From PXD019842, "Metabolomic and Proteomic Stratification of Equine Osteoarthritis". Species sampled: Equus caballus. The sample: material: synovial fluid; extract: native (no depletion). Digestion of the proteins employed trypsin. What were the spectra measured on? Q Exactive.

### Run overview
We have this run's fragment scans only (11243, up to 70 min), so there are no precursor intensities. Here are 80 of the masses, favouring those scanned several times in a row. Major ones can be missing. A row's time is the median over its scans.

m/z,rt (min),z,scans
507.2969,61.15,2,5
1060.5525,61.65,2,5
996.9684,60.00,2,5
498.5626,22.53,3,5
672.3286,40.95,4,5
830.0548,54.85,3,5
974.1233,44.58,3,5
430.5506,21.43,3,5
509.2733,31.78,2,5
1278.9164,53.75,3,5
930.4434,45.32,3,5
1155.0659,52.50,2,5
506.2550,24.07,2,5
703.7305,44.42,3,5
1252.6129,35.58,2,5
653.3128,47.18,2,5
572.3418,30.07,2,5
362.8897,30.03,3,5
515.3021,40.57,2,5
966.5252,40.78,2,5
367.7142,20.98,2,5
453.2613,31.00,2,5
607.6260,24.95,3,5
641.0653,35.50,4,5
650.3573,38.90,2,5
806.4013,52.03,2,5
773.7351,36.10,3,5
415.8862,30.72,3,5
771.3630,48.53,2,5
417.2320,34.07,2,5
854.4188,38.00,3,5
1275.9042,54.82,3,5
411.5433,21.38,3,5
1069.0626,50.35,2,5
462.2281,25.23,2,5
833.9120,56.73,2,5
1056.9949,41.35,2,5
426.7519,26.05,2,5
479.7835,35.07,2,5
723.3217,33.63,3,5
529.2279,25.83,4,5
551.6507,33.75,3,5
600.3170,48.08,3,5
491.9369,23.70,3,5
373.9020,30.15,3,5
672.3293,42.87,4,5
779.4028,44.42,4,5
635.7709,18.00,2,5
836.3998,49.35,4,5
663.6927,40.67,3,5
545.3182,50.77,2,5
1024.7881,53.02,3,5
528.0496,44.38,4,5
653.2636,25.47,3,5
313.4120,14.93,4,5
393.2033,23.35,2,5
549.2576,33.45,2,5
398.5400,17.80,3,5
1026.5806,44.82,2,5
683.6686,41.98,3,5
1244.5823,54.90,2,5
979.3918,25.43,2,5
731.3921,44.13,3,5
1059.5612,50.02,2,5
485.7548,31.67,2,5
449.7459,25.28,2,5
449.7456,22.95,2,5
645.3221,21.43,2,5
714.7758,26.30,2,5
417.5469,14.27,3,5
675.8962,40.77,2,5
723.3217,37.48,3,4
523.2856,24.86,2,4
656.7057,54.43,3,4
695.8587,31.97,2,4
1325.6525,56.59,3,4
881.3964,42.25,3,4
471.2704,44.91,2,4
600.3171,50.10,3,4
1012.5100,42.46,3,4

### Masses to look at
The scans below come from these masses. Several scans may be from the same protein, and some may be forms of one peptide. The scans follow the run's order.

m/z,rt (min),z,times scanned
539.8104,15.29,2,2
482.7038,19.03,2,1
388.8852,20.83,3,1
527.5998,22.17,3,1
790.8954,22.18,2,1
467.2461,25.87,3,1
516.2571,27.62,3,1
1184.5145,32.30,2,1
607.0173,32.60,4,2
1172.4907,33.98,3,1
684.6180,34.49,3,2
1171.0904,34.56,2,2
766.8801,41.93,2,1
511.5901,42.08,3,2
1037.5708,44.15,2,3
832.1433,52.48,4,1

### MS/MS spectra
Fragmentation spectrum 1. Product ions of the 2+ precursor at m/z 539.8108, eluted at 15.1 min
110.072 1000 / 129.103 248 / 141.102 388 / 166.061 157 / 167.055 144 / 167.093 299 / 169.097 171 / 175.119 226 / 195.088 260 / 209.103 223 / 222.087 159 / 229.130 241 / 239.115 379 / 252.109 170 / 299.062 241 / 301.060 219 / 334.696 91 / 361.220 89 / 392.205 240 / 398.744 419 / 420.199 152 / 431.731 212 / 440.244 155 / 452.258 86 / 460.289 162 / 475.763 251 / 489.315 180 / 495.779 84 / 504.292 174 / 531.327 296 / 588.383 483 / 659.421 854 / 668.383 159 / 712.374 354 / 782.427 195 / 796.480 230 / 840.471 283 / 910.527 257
Labelled peaks: {"489.315": "y4+", "588.383": "y5+", "659.421": "y6+", "796.480": "y7+", "398.744": "y7++", "910.527": "y8+", "504.292": "y9++", "169.097": "b2+", "420.199": "b4+", "129.103": "y1-H2O+", "495.779": "y9-NH3++", "141.102": "a2+", "392.205": "a4+", "209.103": "int. HA", "252.109": "int. NH", "110.072": "imm. H"}
Ranking:
- APNHAVVSRK (almost certain)
Protein: Serotransferrin (TF, P27425)

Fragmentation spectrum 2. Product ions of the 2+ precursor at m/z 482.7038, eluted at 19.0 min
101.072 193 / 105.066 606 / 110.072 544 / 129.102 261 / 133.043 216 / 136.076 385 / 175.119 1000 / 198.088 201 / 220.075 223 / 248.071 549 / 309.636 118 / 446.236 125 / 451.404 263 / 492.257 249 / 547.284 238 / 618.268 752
Labelled peaks: {"175.119": "y1+", "618.268": "y5+", "309.636": "y5++", "248.071": "b2+", "220.075": "a2+", "133.043": "imm. C(cam)"}
Ranking:
- SC(+57.02)VPC(+57.02)ADR (more likely than not)
Protein: Serotransferrin (TF, P27425), if the peptide is right

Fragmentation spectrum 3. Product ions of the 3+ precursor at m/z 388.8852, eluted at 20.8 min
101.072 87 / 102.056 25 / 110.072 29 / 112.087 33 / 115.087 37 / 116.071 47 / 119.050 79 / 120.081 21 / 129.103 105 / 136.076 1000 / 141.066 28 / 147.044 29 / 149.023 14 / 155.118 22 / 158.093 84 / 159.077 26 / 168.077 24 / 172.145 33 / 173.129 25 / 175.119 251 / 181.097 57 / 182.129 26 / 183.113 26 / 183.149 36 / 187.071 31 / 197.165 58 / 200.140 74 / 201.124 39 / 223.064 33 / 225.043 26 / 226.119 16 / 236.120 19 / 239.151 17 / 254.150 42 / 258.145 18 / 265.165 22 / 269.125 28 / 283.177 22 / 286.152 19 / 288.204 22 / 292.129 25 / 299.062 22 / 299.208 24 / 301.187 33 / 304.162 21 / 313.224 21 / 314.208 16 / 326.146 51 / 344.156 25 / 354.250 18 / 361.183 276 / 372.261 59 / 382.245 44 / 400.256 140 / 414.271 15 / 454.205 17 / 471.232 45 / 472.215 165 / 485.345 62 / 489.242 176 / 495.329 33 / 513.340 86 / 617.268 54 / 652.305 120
Labelled peaks: {"175.119": "y1+", "304.162": "y2+", "361.183": "y3+", "181.097": "y3++", "489.242": "y4+", "652.305": "y5+", "200.140": "b2+", "301.187": "b3+", "400.256": "b4+", "513.340": "b5+", "158.093": "y1-NH3+", "286.152": "y2-H2O+", "344.156": "y3-NH3+", "471.232": "y4-H2O+", "472.215": "y4-NH3+", "236.120": "y4-H2O++", "182.129": "b2-H2O+", "183.113": "b2-NH3+", "283.177": "b3-H2O+", "382.245": "b4-H2O+", "495.329": "b5-H2O+", "172.145": "a2+", "372.261": "a4+", "485.345": "a5+", "159.077": "int. GE-CO", "173.129": "int. TV-CO", "187.071": "int. GE", "201.124": "int. TV", "292.129": "int. YQ", "314.208": "int. TVI", "101.072": "imm. Q", "102.056": "imm. E", "112.087": "imm. R-NH3", "136.076": "imm. Y"}
Ranking:
- KATVIYQGER (almost certain)
Protein: Beta-2-glycoprotein 1 (APOH, F6Z041)

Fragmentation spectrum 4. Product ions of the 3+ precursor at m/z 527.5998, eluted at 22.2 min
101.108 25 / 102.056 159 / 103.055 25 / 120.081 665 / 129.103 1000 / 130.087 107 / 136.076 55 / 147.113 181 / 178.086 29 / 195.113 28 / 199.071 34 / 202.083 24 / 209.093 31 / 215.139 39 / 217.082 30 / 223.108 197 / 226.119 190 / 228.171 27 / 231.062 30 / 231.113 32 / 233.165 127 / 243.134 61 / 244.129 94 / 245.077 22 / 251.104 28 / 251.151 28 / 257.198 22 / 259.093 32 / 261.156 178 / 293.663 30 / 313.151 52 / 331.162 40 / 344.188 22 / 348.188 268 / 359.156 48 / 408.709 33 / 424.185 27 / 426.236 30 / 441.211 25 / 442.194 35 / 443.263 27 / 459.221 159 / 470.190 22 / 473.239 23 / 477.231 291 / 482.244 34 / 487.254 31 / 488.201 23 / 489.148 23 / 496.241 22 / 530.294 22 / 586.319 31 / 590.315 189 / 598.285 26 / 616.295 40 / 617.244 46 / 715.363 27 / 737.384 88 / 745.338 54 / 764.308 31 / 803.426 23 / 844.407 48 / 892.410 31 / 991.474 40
Labelled peaks: {"147.113": "y1+", "261.156": "y2+", "348.188": "y3+", "477.231": "y4+", "590.315": "y5+", "737.384": "y6+", "228.171": "b2+", "586.319": "b5+", "293.663": "b5++", "715.363": "b6+", "844.407": "b7+", "991.474": "b8+", "496.241": "b8++", "129.103": "y1-H2O+", "130.087": "y1-NH3+", "244.129": "y2-NH3+", "331.162": "y3-NH3+", "459.221": "y4-H2O+", "199.071": "int. ES-H2O", "202.083": "int. SN", "215.139": "int. IE-CO", "217.082": "int. ES", "231.062": "int. DD", "243.134": "int. IE", "245.077": "int. DE", "257.198": "int. KK", "259.093": "int. EE", "359.156": "int. KDD", "487.254": "int. KKDD", "488.201": "int. KDDE", "489.148": "int. DDEE", "101.108": "imm. K", "102.056": "imm. E", "120.081": "imm. F"}
Ranking:
- VKKDDEEFIESNK (almost certain)
Protein: Ceruloplasmin (CP, F6PQ46)

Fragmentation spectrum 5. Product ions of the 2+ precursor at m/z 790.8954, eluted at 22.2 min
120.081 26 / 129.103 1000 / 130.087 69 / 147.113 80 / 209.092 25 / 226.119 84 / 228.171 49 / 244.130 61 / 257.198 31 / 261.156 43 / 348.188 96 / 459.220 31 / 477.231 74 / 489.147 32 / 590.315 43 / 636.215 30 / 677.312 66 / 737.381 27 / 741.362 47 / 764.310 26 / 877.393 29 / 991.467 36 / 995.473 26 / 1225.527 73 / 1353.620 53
The same neutral mass as scan 4, in a different charge state and at about the same time. The peaks in common include that scan's b2+, b8+, y1+, y2+, y3+, y4+, y5+ and y6+.
Labelled peaks: {"147.113": "y1+", "261.156": "y2+", "348.188": "y3+", "477.231": "y4+", "590.315": "y5+", "737.381": "y6+", "995.473": "y8+", "1225.527": "y10+", "1353.620": "y11+", "677.312": "y11++", "741.362": "y12++", "228.171": "b2+", "991.467": "b8+", "129.103": "y1-H2O+", "130.087": "y1-NH3+", "244.130": "y2-NH3+", "459.220": "y4-H2O+", "257.198": "int. KK", "489.147": "int. DDEE", "120.081": "imm. F"}
Ranking:
- VKKDDEEFIESNK (almost certain)
Protein: Ceruloplasmin (CP, F6PQ46)

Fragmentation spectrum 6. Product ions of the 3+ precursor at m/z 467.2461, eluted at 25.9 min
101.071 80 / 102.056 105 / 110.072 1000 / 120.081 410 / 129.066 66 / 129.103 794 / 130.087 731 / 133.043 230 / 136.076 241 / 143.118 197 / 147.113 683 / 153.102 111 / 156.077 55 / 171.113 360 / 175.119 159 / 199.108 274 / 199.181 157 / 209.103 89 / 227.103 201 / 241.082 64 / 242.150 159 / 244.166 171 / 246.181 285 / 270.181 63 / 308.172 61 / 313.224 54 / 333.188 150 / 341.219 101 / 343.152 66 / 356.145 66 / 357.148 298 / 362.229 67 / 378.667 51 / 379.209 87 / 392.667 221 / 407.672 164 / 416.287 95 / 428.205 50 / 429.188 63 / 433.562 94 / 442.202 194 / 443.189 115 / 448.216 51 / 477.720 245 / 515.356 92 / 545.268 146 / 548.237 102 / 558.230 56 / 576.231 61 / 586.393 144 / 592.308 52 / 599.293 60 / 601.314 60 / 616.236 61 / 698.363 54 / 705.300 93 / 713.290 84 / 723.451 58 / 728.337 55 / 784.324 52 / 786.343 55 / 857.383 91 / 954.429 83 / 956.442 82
Labelled peaks: {"147.113": "y1+", "246.181": "y2+", "416.287": "y4+", "515.356": "y5+", "586.393": "y6+", "723.451": "y7+", "362.229": "y7++", "601.314": "y11++", "433.562": "y12+++", "199.108": "b2+", "407.672": "b7++", "443.189": "b8++", "129.103": "y1-H2O+", "130.087": "y1-NH3+", "592.308": "y11-H2O++", "171.113": "a2+", "209.103": "int. HA", "227.103": "int. PE", "242.150": "int. AVA", "270.181": "int. VAV", "308.172": "int. HAV", "341.219": "int. AVAV", "356.145": "int. PEE", "379.209": "int. HAVA", "429.188": "int. GYHA", "576.231": "int. PEEGY", "713.290": "int. PEEGYH", "102.056": "imm. E", "110.072": "imm. H", "136.076": "imm. Y"}
Ranking:
- TPEEGYHAVAVVK (almost certain)
Protein: Serotransferrin (TF, P27425)

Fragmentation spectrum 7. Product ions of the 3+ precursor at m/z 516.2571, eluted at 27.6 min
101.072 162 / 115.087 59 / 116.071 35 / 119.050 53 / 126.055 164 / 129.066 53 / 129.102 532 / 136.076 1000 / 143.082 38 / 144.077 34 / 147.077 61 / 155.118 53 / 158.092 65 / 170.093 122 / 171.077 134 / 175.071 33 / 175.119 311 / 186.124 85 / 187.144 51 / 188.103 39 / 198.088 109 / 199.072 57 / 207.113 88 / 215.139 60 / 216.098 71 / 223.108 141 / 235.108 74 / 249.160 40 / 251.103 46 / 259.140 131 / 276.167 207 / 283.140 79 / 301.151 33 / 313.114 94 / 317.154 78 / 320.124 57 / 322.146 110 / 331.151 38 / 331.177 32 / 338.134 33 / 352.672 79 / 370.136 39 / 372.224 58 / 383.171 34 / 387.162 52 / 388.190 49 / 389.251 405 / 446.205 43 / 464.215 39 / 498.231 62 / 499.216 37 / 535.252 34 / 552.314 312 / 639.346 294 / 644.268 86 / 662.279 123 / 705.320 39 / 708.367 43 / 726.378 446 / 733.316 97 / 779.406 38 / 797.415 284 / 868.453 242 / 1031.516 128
Labelled peaks: none
Ranking: no peptide assigned

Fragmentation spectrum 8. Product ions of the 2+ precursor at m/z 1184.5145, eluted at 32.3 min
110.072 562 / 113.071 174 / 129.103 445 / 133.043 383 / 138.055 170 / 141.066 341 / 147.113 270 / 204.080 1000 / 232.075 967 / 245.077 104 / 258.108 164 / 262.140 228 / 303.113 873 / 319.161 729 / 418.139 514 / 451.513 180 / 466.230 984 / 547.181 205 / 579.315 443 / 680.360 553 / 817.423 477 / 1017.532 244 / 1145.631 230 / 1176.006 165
Labelled peaks: {"147.113": "y1+", "262.140": "y2+", "319.161": "y3+", "466.230": "y4+", "579.315": "y5+", "680.360": "y6+", "817.423": "y7+", "1017.532": "y9+", "1145.631": "y10+", "232.075": "b2+", "303.113": "b3+", "418.139": "b4+", "547.181": "b5+", "129.103": "y1-H2O+", "133.043": "a1+", "204.080": "a2+", "1176.006": "precursor-NH3++", "245.077": "int. DE", "258.108": "int. AAD", "110.072": "imm. H"}
Ranking:
- C(+57.02)AADESAENC(+57.02)DKSLHTLFGDK (almost certain)
Protein: Albumin (ALB, P35747)

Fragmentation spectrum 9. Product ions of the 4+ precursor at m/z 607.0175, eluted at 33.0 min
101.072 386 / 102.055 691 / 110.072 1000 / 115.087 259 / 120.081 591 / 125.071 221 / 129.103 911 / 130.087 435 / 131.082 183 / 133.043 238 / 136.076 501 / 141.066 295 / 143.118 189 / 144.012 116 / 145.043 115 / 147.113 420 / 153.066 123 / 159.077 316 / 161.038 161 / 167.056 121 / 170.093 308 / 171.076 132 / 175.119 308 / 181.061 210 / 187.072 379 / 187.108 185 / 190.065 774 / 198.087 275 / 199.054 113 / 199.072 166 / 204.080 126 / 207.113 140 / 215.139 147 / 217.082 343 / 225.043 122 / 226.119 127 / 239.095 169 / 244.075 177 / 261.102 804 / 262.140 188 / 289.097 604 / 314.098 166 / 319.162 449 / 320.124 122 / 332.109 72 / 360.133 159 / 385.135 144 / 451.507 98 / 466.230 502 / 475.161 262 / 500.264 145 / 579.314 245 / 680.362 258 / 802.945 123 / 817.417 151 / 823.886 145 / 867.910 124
Compared with scan 8, this peptide measures about 57.03 Da heavier. Shared peaks include scan 8's y1+, y2+, y3+, y4+, y5+, y6+ and y7+. Shifted by that mass: that scan's b2+ to 289.097, b3+ to 360.133, b4+ to 475.161.
Labelled peaks: {"147.113": "y1+", "262.140": "y2+", "319.162": "y3+", "466.230": "y4+", "579.314": "y5+", "680.362": "y6+", "817.417": "y7+", "867.910": "y15++", "289.097": "b2+", "360.133": "b3+", "475.161": "b4+", "129.103": "y1-H2O+", "130.087": "y1-NH3+", "500.264": "y9-H2O++", "823.886": "y14-NH3++", "190.065": "a1+", "261.102": "a2+", "131.082": "int. SA-CO", "141.066": "int. SA-H2O", "159.077": "int. SA", "187.072": "int. AD", "199.072": "int. ES-H2O", "215.139": "int. TL", "217.082": "int. ES", "314.098": "int. DES-H2O", "320.124": "int. FGD", "332.109": "int. DES", "102.055": "imm. E", "110.072": "imm. H", "120.081": "imm. F", "133.043": "imm. C(cam)"}
Ranking:
- (+57.02)-C(+57.02)AADESAENC(+57.02)DKSLHTLFGDK (more likely than not)
Protein: Albumin (ALB, P35747), if the peptide is right

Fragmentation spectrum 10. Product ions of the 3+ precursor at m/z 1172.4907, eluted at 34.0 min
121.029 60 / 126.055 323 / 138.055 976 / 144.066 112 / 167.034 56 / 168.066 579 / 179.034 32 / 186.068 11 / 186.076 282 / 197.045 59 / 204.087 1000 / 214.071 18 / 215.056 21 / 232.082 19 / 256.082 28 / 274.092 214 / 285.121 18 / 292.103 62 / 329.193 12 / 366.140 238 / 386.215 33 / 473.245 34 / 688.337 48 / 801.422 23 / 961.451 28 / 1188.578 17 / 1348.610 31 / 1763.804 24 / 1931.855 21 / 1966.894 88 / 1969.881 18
Labelled peaks: {"329.193": "y3+", "386.215": "y4+", "473.245": "y5+", "688.337": "y8+", "801.422": "y9+", "961.451": "y10+", "1188.578": "y12+", "1348.610": "y13+", "285.121": "b3-H2O+", "138.055": "ox HexNAc fragment", "144.066": "ox HexNAc fragment", "168.066": "ox HexNAc-2H2O", "186.076": "ox HexNAc-H2O", "204.087": "ox HexNAc", "274.092": "ox NeuAc-H2O", "292.103": "ox NeuAc", "366.140": "ox HexHexNAc", "1763.804": "Y0+", "1966.894": "Y1+"}
Ranking:
- NSTLC(+57.02)NLC(+57.02)IGSASGPGR and an N-glycan of composition HexNAc4Hex4NeuAc1 (+1751.624 Da), position not fixed by the fragments (highly likely)
Protein: Serotransferrin (TF, P27425)

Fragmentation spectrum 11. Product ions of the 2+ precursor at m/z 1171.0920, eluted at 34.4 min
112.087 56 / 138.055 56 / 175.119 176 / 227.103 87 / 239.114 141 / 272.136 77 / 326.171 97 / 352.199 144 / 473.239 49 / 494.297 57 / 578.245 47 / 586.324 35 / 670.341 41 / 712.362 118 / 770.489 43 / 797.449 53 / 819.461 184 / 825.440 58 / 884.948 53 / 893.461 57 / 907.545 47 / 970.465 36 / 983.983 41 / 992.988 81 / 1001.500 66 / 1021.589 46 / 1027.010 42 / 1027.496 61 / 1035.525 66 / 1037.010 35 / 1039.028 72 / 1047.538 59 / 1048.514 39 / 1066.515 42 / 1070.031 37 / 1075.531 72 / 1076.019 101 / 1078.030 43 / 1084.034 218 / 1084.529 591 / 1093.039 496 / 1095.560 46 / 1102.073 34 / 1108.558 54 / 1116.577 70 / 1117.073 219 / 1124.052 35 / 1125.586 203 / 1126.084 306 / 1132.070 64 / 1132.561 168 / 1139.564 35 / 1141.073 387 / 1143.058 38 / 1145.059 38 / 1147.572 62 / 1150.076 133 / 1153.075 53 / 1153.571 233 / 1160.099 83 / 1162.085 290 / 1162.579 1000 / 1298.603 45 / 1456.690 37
Labelled peaks: {"175.119": "y1+", "770.489": "y7+", "907.545": "y8+", "1021.589": "y9+", "893.461": "y15++", "1001.500": "y17++", "712.362": "b6+", "825.440": "b7+", "970.465": "b17++", "1027.010": "b18++", "1084.034": "b19++", "272.136": "y2-NH3+", "884.948": "y15-NH3++", "992.988": "y17-NH3++", "1075.531": "b19-NH3++", "797.449": "a7+", "1162.085": "precursor-H2O++", "1162.579": "precursor-NH3++", "112.087": "imm. R-NH3"}
Ranking:
- LPESERLPC(+57.02)SENHLALALNR with a sodium ion in place of a proton (+21.982 Da); the site is not settled (highly likely)
Protein: Albumin (ALB, P35747)

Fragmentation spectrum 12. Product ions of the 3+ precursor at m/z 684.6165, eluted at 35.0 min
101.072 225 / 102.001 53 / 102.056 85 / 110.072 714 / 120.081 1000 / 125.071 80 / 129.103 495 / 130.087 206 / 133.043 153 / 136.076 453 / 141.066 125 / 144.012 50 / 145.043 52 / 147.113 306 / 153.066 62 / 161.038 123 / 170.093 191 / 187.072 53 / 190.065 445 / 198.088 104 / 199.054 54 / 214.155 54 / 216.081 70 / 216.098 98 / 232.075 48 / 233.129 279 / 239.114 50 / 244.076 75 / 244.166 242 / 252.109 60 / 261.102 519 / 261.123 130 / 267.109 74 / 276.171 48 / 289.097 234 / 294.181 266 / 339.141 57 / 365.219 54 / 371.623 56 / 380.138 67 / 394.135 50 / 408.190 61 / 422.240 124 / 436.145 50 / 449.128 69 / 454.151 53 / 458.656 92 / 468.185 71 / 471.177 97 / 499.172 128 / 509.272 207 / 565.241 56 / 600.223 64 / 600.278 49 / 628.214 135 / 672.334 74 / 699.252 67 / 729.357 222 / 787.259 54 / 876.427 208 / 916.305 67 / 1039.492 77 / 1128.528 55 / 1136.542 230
Labelled peaks: {"147.113": "y1+", "294.181": "y2+", "365.219": "y3+", "422.240": "y4+", "509.272": "y5+", "672.334": "y6+", "729.357": "y7+", "876.427": "y8+", "1039.492": "y9+", "1136.542": "y10+", "289.097": "b2+", "449.128": "b3+", "787.259": "b6+", "394.135": "b6++", "916.305": "b7+", "458.656": "b7++", "129.103": "y1-H2O+", "130.087": "y1-NH3+", "276.171": "y2-H2O+", "190.065": "a1+", "261.102": "a2+", "198.088": "int. SGA-H2O", "216.098": "int. SGA", "232.075": "int. AC(+57.02)", "233.129": "int. PY-CO", "239.114": "int. HE-CO", "252.109": "int. NH", "261.123": "int. PY", "267.109": "int. HE", "339.141": "int. SNH", "408.190": "int. PYF", "468.185": "int. SNHE", "499.172": "int. C(+57.02)SNH", "102.056": "imm. E", "110.072": "imm. H", "120.081": "imm. F", "133.043": "imm. C(cam)", "136.076": "imm. Y"}
Ranking:
- (+57.02)-C(+57.02)AC(+57.02)SNHEPYFGYSGAFK (more likely than not)
Protein: Serotransferrin (TF, P27425), if the peptide is right

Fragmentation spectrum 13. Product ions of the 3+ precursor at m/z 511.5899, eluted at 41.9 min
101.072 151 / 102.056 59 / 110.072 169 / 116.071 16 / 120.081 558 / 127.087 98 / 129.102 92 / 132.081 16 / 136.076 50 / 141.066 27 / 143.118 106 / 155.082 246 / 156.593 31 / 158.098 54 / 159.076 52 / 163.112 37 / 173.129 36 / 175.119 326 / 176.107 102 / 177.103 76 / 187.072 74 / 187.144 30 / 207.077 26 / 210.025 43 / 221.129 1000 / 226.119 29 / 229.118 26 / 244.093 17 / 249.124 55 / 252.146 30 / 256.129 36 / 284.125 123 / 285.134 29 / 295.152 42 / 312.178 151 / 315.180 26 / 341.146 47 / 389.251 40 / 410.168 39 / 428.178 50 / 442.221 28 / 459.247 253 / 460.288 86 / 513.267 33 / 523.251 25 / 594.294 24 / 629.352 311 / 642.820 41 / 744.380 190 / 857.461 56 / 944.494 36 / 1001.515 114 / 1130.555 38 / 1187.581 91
Labelled peaks: {"175.119": "y1+", "312.178": "y2+", "156.593": "y2++", "459.247": "y3+", "629.352": "y5+", "315.180": "y5++", "744.380": "y6+", "857.461": "y7+", "944.494": "y8+", "1001.515": "y9+", "1130.555": "y10+", "1187.581": "y11+", "594.294": "y11++", "642.820": "y12++", "249.124": "b2+", "295.152": "y2-NH3+", "442.221": "y3-NH3+", "221.129": "a2+", "127.087": "int. PG-CO", "155.082": "int. PG", "159.076": "int. GE-CO", "187.072": "int. GE", "229.118": "int. LD", "244.093": "int. GEG", "284.125": "int. PGE", "285.134": "int. FH", "341.146": "int. PGEG", "428.178": "int. PGEGS", "102.056": "imm. E", "110.072": "imm. H", "120.081": "imm. F"}
Ranking:
- TFPGEGSLDGLFHR (almost certain)
Protein: Fibrinogen alpha chain (FGA, A0A3Q2HTG2)

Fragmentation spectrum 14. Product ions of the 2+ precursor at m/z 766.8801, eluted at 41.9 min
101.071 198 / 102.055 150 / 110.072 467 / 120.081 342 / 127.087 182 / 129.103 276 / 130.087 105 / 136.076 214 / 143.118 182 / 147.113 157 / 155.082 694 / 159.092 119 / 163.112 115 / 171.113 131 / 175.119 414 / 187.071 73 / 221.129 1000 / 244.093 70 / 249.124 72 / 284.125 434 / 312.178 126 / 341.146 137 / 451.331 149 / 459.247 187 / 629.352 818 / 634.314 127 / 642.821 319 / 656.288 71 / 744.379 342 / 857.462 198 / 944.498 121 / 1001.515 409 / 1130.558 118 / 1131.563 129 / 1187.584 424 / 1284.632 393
The same neutral mass as scan 13, at another charge and at about the same time. Recurring here: scan 13's y5+, y6+, y7+, y8+, y9+, y10+, y11+ and y12++.
Labelled peaks: {"175.119": "y1+", "312.178": "y2+", "459.247": "y3+", "629.352": "y5+", "744.379": "y6+", "857.462": "y7+", "944.498": "y8+", "1001.515": "y9+", "1130.558": "y10+", "1187.584": "y11+", "1284.632": "y12+", "642.821": "y12++", "249.124": "b2+", "634.314": "y12-NH3++", "221.129": "a2+", "127.087": "int. PG-CO", "143.118": "int. GL-CO", "155.082": "int. PG", "171.113": "int. GL", "187.071": "int. GE", "244.093": "int. GEG", "284.125": "int. PGE", "341.146": "int. PGEG", "102.055": "imm. E", "110.072": "imm. H", "120.081": "imm. F", "1131.563": "y10+ 13C"}
Ranking:
- TFPGEGSLDGLFHR (almost certain)
Protein: Fibrinogen alpha chain (FGA, A0A3Q2HTG2)

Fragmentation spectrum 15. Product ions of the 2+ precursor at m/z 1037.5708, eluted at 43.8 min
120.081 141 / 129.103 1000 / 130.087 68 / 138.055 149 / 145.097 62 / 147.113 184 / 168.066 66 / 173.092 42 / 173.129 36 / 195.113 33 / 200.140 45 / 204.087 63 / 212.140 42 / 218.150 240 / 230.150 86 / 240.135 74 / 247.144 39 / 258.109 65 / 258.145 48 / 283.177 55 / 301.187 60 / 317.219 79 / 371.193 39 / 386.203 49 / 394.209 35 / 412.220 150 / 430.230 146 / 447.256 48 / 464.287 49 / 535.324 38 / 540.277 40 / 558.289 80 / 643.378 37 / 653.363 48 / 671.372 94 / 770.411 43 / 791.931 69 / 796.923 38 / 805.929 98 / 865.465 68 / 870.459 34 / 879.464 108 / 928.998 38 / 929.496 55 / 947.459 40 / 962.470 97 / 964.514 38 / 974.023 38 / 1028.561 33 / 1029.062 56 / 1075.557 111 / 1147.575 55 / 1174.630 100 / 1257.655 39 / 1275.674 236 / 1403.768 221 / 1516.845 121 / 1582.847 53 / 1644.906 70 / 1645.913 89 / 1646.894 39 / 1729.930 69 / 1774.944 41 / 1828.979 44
Labelled peaks: none
Ranking: not identified

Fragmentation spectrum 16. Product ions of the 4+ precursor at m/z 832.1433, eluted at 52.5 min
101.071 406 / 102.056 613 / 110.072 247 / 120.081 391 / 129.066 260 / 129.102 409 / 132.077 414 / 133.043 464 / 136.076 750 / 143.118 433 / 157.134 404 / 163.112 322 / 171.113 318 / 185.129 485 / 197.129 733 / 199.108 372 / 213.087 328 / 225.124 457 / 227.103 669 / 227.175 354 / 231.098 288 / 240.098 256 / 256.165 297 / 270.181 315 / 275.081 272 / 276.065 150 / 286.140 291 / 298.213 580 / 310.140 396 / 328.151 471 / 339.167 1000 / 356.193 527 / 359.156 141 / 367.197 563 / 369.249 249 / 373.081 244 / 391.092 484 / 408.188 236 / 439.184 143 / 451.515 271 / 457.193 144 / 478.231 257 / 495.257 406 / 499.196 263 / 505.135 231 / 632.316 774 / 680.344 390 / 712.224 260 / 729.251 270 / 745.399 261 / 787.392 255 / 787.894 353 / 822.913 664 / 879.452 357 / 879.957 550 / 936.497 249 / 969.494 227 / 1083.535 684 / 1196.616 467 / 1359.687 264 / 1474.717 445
Labelled peaks: {"367.197": "y3+", "495.257": "y4+", "632.316": "y5+", "745.399": "y6+", "969.494": "y8+", "1083.535": "y9+", "1196.616": "y10+", "1359.687": "y11+", "680.344": "y11++", "1474.717": "y12+", "787.392": "y13++", "822.913": "y14++", "879.452": "y15++", "225.124": "b2+", "339.167": "b3+", "499.196": "b4+", "729.251": "b6+", "129.102": "y1-H2O+", "478.231": "y4-NH3+", "712.224": "b6-NH3+", "197.129": "a2+", "143.118": "int. AV-CO", "157.134": "int. AL-CO", "171.113": "int. AV", "185.129": "int. AL", "199.108": "int. PE-CO", "213.087": "int. DP", "227.103": "int. PE", "227.175": "int. LL", "231.098": "int. ET", "256.165": "int. AAL", "275.081": "int. NC(+57.02)", "276.065": "int. C(+57.02)D", "286.140": "int. AVD", "298.213": "int. ALL", "310.140": "int. PET-H2O", "328.151": "int. PET", "359.156": "int. TEQ", "369.249": "int. AALL", "391.092": "int. C(+57.02)DD", "457.193": "int. PETE", "505.135": "int. NC(+57.02)DD", "101.071": "imm. Q", "102.056": "imm. E", "110.072": "imm. H", "133.043": "imm. C(cam)", "136.076": "imm. Y", "787.894": "y13++ 13C", "879.957": "y15++ 13C"}
Ranking:
- (-17.03)-QLNC(+57.02)DDPETEQAALLAVDYINSHIHQGYK (almost certain)
Protein: Alpha-2-HS-glycoprotein (AHSG, A0A5F5Q0V8)

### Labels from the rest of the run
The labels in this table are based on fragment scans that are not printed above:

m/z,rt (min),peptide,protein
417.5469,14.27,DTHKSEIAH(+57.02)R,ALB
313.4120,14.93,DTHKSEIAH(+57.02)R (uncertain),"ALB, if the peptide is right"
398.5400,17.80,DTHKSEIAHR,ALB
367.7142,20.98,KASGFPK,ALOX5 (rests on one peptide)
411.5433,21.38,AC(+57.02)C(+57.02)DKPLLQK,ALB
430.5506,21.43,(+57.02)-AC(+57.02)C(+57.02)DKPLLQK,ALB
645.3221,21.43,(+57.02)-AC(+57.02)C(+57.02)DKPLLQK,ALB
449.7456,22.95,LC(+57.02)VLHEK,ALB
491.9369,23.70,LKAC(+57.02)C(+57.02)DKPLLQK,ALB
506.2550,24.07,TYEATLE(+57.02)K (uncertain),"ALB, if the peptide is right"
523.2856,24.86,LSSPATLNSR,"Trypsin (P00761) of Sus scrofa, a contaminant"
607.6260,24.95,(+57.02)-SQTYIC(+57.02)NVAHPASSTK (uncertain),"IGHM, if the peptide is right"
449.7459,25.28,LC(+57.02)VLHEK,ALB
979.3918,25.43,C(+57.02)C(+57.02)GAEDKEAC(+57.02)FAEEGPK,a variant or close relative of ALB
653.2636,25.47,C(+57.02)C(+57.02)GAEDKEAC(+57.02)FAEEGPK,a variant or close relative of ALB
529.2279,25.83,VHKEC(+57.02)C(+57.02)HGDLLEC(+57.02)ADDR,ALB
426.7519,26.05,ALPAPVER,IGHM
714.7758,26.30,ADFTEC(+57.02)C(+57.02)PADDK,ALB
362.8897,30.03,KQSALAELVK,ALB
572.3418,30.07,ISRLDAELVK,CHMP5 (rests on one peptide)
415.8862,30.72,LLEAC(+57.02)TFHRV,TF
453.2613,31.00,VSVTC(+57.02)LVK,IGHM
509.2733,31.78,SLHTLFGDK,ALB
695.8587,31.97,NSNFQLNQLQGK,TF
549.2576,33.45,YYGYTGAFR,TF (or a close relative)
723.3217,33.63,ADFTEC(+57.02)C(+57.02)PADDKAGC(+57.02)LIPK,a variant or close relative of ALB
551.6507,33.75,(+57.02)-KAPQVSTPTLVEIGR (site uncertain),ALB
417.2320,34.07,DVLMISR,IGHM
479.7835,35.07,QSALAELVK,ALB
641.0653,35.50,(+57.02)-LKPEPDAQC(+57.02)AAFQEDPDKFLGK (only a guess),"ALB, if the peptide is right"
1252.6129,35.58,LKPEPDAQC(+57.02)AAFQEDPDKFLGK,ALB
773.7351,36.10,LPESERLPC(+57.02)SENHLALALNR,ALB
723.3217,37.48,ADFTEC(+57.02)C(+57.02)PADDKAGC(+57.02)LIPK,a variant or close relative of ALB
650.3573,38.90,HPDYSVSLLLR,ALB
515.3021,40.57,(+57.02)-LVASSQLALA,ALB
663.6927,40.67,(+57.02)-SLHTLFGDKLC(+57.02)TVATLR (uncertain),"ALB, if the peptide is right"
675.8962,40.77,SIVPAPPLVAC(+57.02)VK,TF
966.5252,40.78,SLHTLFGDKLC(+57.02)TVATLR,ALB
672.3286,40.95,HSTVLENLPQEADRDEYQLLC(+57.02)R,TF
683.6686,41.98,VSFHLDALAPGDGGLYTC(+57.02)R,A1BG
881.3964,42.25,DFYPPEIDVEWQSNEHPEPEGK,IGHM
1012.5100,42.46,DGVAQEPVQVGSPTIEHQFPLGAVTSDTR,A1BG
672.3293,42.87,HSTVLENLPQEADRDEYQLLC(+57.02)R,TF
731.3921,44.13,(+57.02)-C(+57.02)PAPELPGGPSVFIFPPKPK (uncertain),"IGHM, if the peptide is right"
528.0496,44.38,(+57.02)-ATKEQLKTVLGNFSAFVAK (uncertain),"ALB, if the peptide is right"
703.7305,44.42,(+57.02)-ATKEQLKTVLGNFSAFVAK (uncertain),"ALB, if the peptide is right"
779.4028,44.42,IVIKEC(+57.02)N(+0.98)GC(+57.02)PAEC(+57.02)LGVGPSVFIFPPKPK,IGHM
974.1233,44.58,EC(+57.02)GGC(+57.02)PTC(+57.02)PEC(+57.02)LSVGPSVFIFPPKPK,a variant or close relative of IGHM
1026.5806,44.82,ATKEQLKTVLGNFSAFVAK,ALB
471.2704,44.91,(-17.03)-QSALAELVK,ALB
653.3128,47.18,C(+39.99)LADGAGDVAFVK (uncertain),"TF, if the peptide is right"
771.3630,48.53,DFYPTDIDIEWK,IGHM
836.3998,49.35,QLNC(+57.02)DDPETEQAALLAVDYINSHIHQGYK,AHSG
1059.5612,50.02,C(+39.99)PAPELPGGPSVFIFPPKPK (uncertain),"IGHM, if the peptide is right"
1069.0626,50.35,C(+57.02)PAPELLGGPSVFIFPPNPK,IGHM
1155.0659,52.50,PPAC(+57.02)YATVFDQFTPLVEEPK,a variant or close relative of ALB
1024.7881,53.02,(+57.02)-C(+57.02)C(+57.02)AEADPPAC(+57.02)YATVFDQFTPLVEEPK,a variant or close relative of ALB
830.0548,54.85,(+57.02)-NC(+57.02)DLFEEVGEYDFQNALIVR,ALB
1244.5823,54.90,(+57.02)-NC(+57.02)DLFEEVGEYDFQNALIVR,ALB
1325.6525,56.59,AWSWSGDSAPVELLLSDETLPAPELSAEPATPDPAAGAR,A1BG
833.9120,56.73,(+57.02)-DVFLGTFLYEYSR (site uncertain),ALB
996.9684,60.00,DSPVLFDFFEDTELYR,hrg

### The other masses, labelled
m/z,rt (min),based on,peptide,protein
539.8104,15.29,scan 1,APNHAVVSRK,TF
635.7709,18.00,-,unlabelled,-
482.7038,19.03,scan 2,SC(+57.02)VPC(+57.02)ADR (uncertain),"TF, if the peptide is right"
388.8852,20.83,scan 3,KATVIYQGER,APOH
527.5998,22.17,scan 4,VKKDDEEFIESNK,Ceruloplasmin (F6PQ46)
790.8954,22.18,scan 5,VKKDDEEFIESNK,Ceruloplasmin (F6PQ46)
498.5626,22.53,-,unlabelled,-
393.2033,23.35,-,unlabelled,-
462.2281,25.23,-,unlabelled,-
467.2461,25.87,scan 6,TPEEGYHAVAVVK,TF
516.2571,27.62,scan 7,unlabelled,-
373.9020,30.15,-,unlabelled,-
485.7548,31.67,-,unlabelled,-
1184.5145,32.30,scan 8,C(+57.02)AADESAENC(+57.02)DKSLHTLFGDK,ALB
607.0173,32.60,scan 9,(+57.02)-C(+57.02)AADESAENC(+57.02)DKSLHTLFGDK (uncertain),"ALB, if the peptide is right"
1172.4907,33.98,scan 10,NSTLC(+57.02)NLC(+57.02)IGSASGPGR + an N-glycan of composition HexNAc4Hex4NeuAc1 (+1751.624 Da) (site open),TF
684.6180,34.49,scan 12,(+57.02)-C(+57.02)AC(+57.02)SNHEPYFGYSGAFK (uncertain),"TF, if the peptide is right"
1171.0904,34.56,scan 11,LPESERLPC(+57.02)SENHLALALNR + a sodium ion in place of a proton (+21.982 Da) (site open),ALB
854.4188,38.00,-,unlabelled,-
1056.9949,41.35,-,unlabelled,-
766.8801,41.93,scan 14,TFPGEGSLDGLFHR,FGA
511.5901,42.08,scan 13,TFPGEGSLDGLFHR,FGA
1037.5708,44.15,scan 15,unlabelled,-
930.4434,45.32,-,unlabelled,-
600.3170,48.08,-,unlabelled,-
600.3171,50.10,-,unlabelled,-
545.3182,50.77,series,"likely an ethoxylated polymer, in a series 44.026 Da apart in neutral mass",-
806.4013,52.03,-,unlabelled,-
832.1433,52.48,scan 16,(-17.03)-QLNC(+57.02)DDPETEQAALLAVDYINSHIHQGYK,AHSG
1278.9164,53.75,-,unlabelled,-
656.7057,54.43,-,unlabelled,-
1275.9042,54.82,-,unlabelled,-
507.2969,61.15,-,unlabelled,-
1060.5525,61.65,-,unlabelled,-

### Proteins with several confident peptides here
- Scans 1, 6 and 10: 3 peptides of Serotransferrin (TF, P27425). These scans cover residues 444-456, 515-531 and 609-618 of its 706 residues. Scans 2 and 12 may belong here too.
- Scans 8 and 11: 2 peptides of Albumin (ALB, P35747). These scans cover residues 77-97 and 463-482 of its 607 residues. Scan 9 may belong here too.